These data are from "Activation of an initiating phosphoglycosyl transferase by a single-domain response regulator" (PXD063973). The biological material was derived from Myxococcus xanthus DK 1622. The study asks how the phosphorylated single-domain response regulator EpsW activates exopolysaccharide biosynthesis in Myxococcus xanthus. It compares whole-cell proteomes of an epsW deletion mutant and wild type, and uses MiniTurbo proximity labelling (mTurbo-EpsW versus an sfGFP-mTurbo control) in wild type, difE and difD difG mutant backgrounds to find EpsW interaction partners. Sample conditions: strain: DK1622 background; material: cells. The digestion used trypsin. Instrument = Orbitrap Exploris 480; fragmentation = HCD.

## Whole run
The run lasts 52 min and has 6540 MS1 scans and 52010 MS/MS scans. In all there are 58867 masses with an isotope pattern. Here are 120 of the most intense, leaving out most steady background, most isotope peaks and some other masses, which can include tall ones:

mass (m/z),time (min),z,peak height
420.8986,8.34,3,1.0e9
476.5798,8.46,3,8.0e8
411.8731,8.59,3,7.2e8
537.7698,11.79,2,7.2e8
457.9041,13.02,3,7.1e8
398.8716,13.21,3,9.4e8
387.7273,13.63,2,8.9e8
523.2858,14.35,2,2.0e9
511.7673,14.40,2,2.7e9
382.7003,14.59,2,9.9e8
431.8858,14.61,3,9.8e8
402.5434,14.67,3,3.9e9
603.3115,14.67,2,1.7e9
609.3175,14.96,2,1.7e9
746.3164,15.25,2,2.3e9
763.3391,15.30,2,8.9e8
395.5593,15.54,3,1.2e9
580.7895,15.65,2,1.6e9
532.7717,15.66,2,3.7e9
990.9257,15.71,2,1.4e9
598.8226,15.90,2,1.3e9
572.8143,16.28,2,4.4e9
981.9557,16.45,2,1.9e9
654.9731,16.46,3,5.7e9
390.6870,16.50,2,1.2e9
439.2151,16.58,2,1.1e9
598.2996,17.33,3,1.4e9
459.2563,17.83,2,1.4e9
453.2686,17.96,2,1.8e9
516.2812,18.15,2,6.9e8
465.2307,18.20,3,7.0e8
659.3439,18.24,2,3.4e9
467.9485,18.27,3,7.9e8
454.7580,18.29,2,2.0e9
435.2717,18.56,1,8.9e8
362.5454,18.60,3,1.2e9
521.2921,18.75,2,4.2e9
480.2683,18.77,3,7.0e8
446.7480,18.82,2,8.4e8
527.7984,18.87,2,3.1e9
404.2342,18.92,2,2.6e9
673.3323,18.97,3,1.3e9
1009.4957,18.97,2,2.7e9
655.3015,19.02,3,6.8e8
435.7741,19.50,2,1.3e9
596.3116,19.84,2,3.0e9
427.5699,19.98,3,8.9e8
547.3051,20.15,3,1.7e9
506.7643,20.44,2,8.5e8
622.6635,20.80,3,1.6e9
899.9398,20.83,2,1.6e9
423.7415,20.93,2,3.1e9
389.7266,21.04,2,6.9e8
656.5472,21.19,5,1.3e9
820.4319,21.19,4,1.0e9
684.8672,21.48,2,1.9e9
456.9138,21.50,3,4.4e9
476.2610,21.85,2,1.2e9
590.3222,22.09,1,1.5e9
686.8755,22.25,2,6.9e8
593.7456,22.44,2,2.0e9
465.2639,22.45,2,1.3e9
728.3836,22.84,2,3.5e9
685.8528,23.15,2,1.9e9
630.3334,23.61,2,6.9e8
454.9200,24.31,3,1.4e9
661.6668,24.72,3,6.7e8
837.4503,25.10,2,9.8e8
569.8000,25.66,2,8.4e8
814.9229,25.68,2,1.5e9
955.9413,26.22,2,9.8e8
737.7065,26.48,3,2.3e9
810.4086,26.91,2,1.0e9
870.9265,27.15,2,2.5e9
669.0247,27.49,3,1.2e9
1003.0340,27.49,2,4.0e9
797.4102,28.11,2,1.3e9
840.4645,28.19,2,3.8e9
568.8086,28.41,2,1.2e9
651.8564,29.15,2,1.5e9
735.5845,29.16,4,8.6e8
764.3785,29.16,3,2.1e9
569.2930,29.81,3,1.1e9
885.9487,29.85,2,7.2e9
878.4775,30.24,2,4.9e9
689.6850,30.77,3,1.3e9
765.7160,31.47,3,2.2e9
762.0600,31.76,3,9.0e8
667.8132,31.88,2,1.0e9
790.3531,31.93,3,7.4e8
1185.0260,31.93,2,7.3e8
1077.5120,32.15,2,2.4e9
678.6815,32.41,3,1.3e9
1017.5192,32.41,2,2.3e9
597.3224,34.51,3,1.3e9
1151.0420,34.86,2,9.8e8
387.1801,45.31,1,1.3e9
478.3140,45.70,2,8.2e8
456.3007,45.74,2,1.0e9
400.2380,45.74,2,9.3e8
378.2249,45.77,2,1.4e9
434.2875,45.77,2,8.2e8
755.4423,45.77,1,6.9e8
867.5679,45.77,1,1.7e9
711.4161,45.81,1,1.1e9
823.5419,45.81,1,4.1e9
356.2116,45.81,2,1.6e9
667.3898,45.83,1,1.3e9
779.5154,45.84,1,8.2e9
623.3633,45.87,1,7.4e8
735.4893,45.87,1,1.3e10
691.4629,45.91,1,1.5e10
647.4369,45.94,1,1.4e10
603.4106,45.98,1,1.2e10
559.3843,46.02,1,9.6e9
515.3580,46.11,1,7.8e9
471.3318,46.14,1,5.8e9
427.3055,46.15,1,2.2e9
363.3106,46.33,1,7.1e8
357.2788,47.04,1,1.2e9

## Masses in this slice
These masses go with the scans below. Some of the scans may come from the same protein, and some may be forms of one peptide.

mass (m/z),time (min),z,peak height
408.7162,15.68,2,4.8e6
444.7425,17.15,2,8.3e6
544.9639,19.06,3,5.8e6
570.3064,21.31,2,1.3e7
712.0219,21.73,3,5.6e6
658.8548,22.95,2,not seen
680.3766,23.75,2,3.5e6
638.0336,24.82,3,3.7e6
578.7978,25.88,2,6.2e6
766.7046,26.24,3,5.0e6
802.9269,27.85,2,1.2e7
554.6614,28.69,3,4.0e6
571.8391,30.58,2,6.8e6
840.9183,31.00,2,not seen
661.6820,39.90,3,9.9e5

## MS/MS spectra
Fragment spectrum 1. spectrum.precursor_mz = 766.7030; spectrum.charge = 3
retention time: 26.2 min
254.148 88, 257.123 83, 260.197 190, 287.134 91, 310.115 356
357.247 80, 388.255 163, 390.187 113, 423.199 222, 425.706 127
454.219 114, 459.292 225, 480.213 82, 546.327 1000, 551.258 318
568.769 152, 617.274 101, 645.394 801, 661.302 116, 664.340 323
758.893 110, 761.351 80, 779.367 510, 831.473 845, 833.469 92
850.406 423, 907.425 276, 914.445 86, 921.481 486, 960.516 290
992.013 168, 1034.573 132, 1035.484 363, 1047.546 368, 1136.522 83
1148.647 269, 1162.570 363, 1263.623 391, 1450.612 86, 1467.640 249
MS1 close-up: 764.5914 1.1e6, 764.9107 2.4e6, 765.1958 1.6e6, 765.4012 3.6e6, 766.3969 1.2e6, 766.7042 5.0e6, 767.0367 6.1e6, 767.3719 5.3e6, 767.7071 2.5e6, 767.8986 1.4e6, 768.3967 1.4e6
Matched peaks: {"y5+": 546.327, "y7+": 831.473, "y6+": 645.394, "b8+": 779.367, "b9+": 850.406, "y11+": 1263.623, "y9+": 1047.546, "b11+": 1035.484, "y10+": 1162.570, "b3+": 310.115, "b7+": 664.340, "b6+": 551.258, "y8+": 960.516, "b10+": 907.425, "b15+": 1467.640, "y4+": 459.292, "b4+": 423.199, "y2+": 260.197, "y3+": 388.255, "b12++": 568.769, "b9++": 425.706, "b10++": 454.219, "b8++": 390.187, "b13-H2O++": 617.274, "GQT internal": 287.134, "b15-NH3+": 1450.612, "AGQ internal": 257.123, "b12+": 1136.522, "b8-H2O+": 761.351}
Candidate sequences: {"DGHIGAIDAGQTDSEWVSAQLK": 0.99}

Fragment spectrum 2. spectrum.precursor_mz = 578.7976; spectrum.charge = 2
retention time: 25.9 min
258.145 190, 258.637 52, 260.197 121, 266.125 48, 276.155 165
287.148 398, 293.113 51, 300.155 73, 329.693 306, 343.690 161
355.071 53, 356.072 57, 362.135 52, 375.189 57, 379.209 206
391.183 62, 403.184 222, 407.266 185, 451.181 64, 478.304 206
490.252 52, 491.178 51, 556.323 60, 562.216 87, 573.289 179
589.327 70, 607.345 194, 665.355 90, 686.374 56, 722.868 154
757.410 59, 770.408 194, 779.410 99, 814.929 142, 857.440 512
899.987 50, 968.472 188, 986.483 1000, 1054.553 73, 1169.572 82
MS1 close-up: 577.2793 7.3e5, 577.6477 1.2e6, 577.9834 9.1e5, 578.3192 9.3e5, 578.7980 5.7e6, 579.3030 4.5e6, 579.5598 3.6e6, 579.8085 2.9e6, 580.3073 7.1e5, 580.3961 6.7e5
Matched peaks: {"y8+": 986.483, "y7+": 857.440, "y4+": 478.304, "y5+": 607.345, "y6+": 770.408, "y8-H2O+": 968.472, "y3+": 407.266, "y2+": 260.197, "b3+": 300.155, "SYEA internal": 451.181, "YE internal": 293.113}
Candidate sequences: {"AVESYEAFLK": 0.99}
Probable co-eluting peptide: HGAHLGIALDGDADRLIVVDEK (4+, m/z 579.31): b3+ 266.125, y2+ 276.155, y3+ 391.183, b4+ 403.184, y4+ 490.252, b6+ 573.289, b7+ 686.374, b8+ 757.410

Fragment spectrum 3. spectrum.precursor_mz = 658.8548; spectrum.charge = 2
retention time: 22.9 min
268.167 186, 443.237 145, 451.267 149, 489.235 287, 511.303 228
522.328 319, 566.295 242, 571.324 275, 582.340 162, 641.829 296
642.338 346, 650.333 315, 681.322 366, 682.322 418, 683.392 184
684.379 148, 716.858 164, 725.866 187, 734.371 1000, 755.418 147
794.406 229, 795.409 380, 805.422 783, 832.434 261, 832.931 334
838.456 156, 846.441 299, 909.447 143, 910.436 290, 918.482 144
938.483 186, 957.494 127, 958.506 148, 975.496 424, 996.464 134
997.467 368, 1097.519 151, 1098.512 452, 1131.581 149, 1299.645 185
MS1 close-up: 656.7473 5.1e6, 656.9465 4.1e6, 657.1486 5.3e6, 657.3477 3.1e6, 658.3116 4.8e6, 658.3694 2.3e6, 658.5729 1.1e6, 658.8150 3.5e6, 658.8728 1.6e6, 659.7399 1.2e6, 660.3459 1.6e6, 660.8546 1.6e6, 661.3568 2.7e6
Matched peaks: {"prec-NH3++": 650.333, "y7+": 684.379, "y8+": 755.418, "y5+": 443.237, "y9+": 918.482}
Candidate sequences: {"VGELYAQLPGGGR": 0.90}

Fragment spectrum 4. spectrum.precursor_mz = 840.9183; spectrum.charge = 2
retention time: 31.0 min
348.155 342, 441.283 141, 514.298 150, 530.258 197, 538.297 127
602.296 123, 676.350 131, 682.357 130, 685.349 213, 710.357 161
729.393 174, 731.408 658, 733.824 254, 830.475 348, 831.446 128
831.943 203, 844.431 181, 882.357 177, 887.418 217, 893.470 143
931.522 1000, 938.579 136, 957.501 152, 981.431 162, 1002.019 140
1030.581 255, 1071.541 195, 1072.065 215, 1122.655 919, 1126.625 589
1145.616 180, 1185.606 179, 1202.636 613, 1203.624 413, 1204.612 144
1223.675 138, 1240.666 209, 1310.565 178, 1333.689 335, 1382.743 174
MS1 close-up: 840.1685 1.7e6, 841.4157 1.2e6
Matched peaks: {"y9+": 931.522, "y7+": 731.408, "y12+": 1202.636, "y8+": 830.475, "b3+": 348.155, "y13+": 1333.689, "y10+": 1030.581, "y11+": 1145.616, "y12-NH3+": 1185.606}
Candidate sequences: {"AFEMGDVTVGELSVAR": 0.90}

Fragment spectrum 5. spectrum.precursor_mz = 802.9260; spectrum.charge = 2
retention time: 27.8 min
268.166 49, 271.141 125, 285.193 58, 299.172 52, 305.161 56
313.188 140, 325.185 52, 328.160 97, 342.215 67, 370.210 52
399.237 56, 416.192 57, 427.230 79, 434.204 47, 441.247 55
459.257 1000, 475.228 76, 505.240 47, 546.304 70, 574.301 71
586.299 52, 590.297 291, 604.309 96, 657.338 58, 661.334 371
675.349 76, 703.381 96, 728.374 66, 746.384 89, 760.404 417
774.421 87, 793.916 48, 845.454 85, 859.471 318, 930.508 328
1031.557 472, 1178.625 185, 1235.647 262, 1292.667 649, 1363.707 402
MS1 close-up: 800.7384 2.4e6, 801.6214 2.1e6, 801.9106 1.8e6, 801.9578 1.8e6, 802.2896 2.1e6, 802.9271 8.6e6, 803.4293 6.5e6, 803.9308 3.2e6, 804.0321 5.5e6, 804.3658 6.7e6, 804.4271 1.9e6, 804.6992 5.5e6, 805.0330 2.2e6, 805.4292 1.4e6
Matched peaks: {"y4+": 459.257, "y13+": 1292.667, "y10+": 1031.557, "y7+": 760.404, "y14+": 1363.707, "y6+": 661.334, "y9+": 930.508, "y8+": 859.471, "y5+": 590.297, "y12+": 1235.647, "y11+": 1178.625, "b4+": 313.188, "b9+": 746.384, "b10+": 845.454, "b6+": 427.230, "b8+": 675.349, "b7+": 574.301, "a7+": 546.304, "a5+": 342.215, "b9-H2O+": 728.374, "a4+": 285.193, "b8-H2O+": 657.338, "a6+": 399.237, "y4-H2O+": 441.247, "AVAG internal": 299.172, "b5+": 370.210, "prec-H2O++": 793.916}
Candidate sequences: {"AAVAGGFTAVVAMPNTK": 0.99}

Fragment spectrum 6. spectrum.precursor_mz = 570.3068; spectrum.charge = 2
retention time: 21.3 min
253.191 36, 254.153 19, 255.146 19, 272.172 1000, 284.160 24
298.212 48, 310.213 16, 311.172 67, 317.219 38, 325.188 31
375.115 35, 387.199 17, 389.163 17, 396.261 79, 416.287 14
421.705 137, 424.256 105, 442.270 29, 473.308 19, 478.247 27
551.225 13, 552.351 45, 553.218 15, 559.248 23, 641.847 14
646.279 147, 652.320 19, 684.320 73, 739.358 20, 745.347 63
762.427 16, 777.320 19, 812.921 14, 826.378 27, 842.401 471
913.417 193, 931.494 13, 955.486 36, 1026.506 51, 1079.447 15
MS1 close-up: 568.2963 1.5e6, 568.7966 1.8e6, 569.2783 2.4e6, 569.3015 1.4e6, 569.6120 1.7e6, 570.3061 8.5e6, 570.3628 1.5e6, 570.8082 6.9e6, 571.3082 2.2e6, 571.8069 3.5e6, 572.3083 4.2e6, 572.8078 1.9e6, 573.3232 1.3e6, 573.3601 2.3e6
Matched peaks: {"y2+": 272.172, "y8+": 842.401, "y6+": 646.279, "y8++": 421.705, "y7+": 745.347, "b3+": 298.212, "y9+": 955.486, "SGDD internal": 375.115, "y9++": 478.247, "PVS internal": 284.160, "y5+": 559.248, "y2-NH3+": 255.146, "y3+": 387.199, "LPV internal": 310.213}
Candidate sequences: {"IALPVSGDDPR": 0.99}
Probable co-eluting peptide: ILSSSGAYWR (2+, m/z 570.30): y5+ 652.320, y6+ 739.358, y8+ 913.417, y9+ 1026.506

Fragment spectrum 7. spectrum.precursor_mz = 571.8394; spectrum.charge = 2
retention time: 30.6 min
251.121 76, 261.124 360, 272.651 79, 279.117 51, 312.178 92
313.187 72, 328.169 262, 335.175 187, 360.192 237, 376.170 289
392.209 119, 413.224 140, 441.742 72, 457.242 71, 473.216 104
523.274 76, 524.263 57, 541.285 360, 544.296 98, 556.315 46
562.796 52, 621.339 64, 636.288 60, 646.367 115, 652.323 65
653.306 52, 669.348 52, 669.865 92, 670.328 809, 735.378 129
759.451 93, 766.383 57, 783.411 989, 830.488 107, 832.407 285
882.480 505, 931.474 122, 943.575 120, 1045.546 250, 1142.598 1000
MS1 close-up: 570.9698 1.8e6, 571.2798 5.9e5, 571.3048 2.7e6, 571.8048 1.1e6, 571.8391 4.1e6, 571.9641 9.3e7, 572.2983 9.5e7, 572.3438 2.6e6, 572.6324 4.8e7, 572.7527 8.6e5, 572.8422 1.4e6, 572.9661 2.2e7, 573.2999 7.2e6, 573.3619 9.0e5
Matched peaks: {"y9+": 943.575, "y6+": 646.367, "y8+": 830.488, "y7+": 759.451, "b3+": 313.187}
Candidate sequences: {"AQLALGMVALR": 0.90}
Probable co-eluting peptide: PFMPVPYVIEQTHR (3+, m/z 571.96): y2+ 312.178, b3+ 376.170, y3+ 413.224, b4+ 473.216, y4+ 541.285, y5+ 670.328, y6+ 783.411, b7+ 832.407, y7+ 882.480, b8+ 931.474, y9+ 1142.598

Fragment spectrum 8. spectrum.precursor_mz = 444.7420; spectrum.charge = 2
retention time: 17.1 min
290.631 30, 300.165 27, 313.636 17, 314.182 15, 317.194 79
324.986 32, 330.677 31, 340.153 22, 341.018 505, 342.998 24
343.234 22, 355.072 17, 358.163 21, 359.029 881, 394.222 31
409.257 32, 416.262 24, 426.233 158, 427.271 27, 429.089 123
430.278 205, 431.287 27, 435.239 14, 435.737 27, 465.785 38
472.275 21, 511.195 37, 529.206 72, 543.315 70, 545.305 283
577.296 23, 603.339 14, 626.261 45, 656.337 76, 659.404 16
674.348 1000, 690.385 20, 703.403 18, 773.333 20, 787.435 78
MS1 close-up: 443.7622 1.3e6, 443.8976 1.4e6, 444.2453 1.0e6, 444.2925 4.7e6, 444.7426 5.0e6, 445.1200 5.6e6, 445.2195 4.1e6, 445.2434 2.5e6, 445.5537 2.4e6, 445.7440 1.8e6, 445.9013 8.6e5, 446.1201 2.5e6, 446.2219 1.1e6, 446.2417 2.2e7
Matched peaks: {"y6+": 674.348, "y5+": 545.305, "y4+": 430.278, "y3+": 317.194, "y7+": 787.435, "y6-H2O+": 656.337, "y7++": 394.222, "y3-NH3+": 300.165, "prec-H2O++": 435.737, "LED-H2O internal": 340.153, "LED internal": 358.163}
Candidate sequences: {"TLEDLAAR": 0.99}
Probable co-eluting peptide: EC[Carbamidomethyl]KEPFAEVPK (3+, m/z 445.22): y3+ 343.234, y4+ 472.275, y5+ 543.315, y6+ 690.385

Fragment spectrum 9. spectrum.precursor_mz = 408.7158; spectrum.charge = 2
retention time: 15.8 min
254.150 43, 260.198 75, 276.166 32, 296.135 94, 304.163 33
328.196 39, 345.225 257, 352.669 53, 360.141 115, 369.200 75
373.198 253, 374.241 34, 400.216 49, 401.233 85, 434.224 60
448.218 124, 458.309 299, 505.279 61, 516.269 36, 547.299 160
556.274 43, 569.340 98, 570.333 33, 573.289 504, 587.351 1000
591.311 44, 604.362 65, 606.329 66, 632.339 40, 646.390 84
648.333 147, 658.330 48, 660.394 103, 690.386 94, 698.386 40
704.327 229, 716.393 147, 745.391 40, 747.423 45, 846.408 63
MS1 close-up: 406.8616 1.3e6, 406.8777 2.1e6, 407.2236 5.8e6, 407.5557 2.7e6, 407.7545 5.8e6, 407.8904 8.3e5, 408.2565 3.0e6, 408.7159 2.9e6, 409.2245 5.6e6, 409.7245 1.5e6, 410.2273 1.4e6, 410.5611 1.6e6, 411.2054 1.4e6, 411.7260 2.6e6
Matched peaks: {"y6++": 373.198, "y5+": 648.333, "y3+": 448.218, "y6+": 745.391}
Candidate sequences: {"APTVWDK": 0.50}

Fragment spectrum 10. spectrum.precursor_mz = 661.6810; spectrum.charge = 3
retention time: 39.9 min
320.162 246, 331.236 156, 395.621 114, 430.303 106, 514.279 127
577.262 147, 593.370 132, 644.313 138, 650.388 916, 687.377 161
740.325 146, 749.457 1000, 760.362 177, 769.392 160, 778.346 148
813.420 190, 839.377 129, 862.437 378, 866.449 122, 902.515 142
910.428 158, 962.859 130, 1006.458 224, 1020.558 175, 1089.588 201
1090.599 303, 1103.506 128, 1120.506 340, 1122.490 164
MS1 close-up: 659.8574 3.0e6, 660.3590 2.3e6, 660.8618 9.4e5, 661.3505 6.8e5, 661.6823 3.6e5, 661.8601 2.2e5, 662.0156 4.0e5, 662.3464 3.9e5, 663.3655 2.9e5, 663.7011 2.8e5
Matched peaks: {"y7+": 749.457, "y6+": 650.388, "b10+": 1120.506, "VGY internal": 320.162, "b9+": 1006.458, "y3+": 331.236, "b7+": 778.346, "y5+": 593.370, "y4+": 430.303}
Candidate sequences: {"MPVYEGTLDNIVGYVIAK selected as M+1": 0.90}

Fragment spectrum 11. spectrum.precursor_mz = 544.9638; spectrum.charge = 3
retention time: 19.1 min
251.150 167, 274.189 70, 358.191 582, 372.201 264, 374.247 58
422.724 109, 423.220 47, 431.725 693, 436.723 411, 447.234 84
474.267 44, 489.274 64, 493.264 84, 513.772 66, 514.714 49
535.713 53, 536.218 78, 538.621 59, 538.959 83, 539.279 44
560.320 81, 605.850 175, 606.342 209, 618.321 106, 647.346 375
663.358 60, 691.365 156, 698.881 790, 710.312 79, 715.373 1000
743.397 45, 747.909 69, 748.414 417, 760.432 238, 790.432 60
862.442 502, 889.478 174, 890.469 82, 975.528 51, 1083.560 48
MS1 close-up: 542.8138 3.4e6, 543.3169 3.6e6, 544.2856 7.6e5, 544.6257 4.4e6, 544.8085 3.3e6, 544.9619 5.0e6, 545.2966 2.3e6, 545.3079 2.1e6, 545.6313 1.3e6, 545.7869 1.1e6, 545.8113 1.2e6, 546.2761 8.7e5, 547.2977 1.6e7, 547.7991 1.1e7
Matched peaks: {"y14++ isotope": 748.414, "b8++": 436.723, "y6+": 647.346, "b7++": 372.201, "y7+": 760.432, "b6+": 606.342, "y8+": 889.478, "b2+": 251.150, "y13++": 691.365, "b9++": 493.264, "y4+": 447.234, "prec-NH3+++": 538.959, "y5+": 560.320, "y14++": 747.909, "y9++": 513.772, "prec-H2O+++": 538.621, "y10+": 1083.560, "b7+": 743.397}
Candidate sequences: {"HLNALGHEISLANSR selected as M+1": 0.90}

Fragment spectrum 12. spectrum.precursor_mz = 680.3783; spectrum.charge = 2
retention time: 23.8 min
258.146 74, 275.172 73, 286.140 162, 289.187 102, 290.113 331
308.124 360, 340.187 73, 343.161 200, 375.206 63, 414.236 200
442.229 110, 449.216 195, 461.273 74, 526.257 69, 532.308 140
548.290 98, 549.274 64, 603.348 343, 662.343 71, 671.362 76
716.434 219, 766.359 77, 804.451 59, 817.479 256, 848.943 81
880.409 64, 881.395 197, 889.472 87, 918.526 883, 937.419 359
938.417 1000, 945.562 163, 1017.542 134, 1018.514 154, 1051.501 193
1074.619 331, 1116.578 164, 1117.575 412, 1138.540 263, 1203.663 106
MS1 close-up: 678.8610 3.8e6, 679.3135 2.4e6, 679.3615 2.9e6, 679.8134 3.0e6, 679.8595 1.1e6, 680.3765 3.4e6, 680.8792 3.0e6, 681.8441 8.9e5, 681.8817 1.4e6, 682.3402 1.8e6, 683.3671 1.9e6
Matched peaks: {"y10+": 918.526, "y7+": 603.348, "y12+": 1074.619, "y9+": 817.479, "y8+": 716.434, "a5+": 414.236, "b4+": 343.161, "b3+": 286.140, "y6+": 532.308, "b5+": 442.229, "y13+": 1203.663, "a3+": 258.146, "y5+": 461.273, "y3+": 275.172}
Candidate sequences: {"GVEGVTTIAASVGAK": 0.99}

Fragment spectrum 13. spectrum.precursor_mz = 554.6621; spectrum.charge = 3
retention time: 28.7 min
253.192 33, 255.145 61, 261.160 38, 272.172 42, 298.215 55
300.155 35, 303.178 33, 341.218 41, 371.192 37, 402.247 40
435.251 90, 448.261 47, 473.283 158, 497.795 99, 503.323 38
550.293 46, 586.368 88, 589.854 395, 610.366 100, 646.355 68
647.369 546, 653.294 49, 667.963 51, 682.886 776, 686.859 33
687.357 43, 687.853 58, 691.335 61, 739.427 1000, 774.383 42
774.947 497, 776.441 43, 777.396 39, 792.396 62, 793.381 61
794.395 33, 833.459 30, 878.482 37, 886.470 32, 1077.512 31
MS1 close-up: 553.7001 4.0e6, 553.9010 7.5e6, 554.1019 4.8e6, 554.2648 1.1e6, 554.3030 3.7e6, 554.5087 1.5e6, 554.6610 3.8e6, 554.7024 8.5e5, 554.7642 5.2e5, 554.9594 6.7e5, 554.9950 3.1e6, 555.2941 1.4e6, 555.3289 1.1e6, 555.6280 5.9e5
Matched peaks: {"y14++": 739.427, "y13++": 682.886, "y12++": 647.369, "y15++": 774.947, "y11++": 589.854, "y6+": 610.366, "y9++": 497.795, "y2-NH3+": 255.145, "b3+": 298.215, "y8++": 448.261, "y2+": 272.172, "ALAD internal": 371.192, "y8-NH3+": 878.482, "LAD internal": 300.155}
Candidate sequences: {"LALADALVREPGALPR": 0.99}

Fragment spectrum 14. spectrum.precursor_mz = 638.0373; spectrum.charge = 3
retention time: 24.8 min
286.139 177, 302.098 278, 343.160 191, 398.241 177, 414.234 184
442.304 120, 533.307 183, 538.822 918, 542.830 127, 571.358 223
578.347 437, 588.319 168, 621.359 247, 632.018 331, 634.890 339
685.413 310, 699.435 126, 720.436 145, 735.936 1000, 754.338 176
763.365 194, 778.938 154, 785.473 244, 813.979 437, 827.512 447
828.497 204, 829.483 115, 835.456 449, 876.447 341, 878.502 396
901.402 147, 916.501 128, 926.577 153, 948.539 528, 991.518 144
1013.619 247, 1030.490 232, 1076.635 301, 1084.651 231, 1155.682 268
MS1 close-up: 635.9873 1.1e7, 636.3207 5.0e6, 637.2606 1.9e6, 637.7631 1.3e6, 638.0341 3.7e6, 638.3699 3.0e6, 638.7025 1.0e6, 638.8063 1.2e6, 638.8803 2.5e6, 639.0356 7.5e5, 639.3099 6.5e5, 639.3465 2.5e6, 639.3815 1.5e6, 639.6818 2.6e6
Against scan 12, this peptide measures about 552.35 Da heavier. Shared peaks include that scan's b3+ and b4+. Shifted by that mass: that scan's y3+ to 827.512 (y8+ here), y5+ to 1013.619 (y10+ here), y6+ to 1084.651 (y11+ here), y7+ to 1155.682 (y12+ here).
Matched peaks: {"y15++": 735.936, "y8+": 827.512, "y12++": 578.347, "y17++": 813.979, "y18++": 878.502, "y13++": 634.890, "y14++": 685.413, "y12+": 1155.682, "y10+": 1013.619, "y16++": 785.473, "y11+": 1084.651, "y5+": 571.358, "b4+": 343.160, "b3+": 286.139, "y9+": 926.577, "y11++": 542.830}
Candidate sequences: {"GVEGVTTIAASVGAKPVTVR": 0.90}
Probable co-eluting peptide: TVKIDVPYITK (2+, m/z 638.88): b4+ 442.304, y5+ 621.359, y7+ 835.456, y8+ 948.539, y9+ 1076.635

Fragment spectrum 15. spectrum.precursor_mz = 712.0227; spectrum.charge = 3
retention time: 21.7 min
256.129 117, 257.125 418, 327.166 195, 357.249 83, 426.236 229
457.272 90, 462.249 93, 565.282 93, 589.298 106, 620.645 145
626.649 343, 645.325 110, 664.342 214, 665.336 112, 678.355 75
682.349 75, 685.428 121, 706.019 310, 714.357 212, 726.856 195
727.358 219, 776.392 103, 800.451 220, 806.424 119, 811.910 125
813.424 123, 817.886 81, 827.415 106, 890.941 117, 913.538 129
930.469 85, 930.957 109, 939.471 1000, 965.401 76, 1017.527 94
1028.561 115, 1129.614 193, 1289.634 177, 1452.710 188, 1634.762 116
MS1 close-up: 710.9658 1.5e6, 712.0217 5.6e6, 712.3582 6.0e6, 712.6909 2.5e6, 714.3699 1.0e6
Matched peaks: {"y17++": 939.471, "b2+": 257.125, "y17+++": 626.649, "prec-H2O+++": 706.019, "PGTAV internal": 426.236, "y7+": 800.451, "y12++ isotope": 727.358, "b7-H2O+": 664.342, "PGTA internal": 327.166, "y12++": 726.856, "y10+": 1129.614, "y12+": 1452.710, "y11+": 1289.634, "y8+": 913.538, "y14++": 811.910, "y6+": 685.428, "PGT internal": 256.129, "y16++": 890.941, "y9+": 1028.561, "y11++": 645.325, "y17-NH3++": 930.957, "b8-H2O+": 827.415, "PGTAVY internal": 589.298, "y13++": 776.392, "y8++": 457.272, "y17-H2O++": 930.469, "y3+": 357.249, "b7+": 682.349}
Candidate sequences: {"QQPGTAVYC[Carbamidomethyl]TDLDAEKLPK": 0.99}

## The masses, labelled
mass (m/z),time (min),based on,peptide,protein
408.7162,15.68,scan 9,APTVWDK (only a guess),"TPR domain protein (Q1DAY7), if the peptide is right"
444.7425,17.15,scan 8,TLEDLAAR,TPR domain protein (Q1DAY7)
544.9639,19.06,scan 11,HLNALGHEISLANSR selected as M+1,"NADP oxidoreductase, coenzyme F420-dependent (Q1DAC0)"
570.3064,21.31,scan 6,IALPVSGDDPR,"NADP oxidoreductase, coenzyme F420-dependent (Q1DAC0)"
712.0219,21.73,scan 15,QQPGTAVYC[Carbamidomethyl]TDLDAEKLPK,"NADP oxidoreductase, coenzyme F420-dependent (Q1DAC0)"
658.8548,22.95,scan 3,VGELYAQLPGGGR,TPR domain protein (Q1DAY7)
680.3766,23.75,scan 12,GVEGVTTIAASVGAK,"NADP oxidoreductase, coenzyme F420-dependent (Q1DAC0)"
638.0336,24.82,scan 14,GVEGVTTIAASVGAKPVTVR,"NADP oxidoreductase, coenzyme F420-dependent (Q1DAC0)"
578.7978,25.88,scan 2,AVESYEAFLK,TPR domain protein (Q1DAY7)
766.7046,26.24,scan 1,DGHIGAIDAGQTDSEWVSAQLK,"NADP oxidoreductase, coenzyme F420-dependent (Q1DAC0)"
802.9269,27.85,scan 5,AAVAGGFTAVVAMPNTK,pyrC
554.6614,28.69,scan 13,LALADALVREPGALPR,TPR domain protein (Q1DAY7)
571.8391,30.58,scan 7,AQLALGMVALR,TPR domain protein (Q1DAY7)
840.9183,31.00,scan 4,AFEMGDVTVGELSVAR,CBS/transporter associated domain protein (Q1D316)
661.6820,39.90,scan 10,MPVYEGTLDNIVGYVIAK selected as M+1,CBS/transporter associated domain protein (Q1D316)

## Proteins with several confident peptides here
- Scans 1, 6, 11, 12, 14 and 15: 6 peptides of NADP oxidoreductase, coenzyme F420-dependent (MXAN_2180, Q1DAC0). These scans cover residues 18-52, 99-120, 148-158 and 186-204 of its 231 residues.
- Scans 2, 3, 7, 8 and 13: 5 peptides of TPR domain protein (MXAN_1948, Q1DAY7). These scans cover residues 1273-1285, 1290-1297, 1341-1351 and 1377-1402 of its 1426 residues. Scan 9 may belong here too.
- Scans 4 and 10: 2 peptides of CBS/transporter associated domain protein (MXAN_4795, Q1D316). These scans cover residues 197-212 and 239-256 of its 427 residues.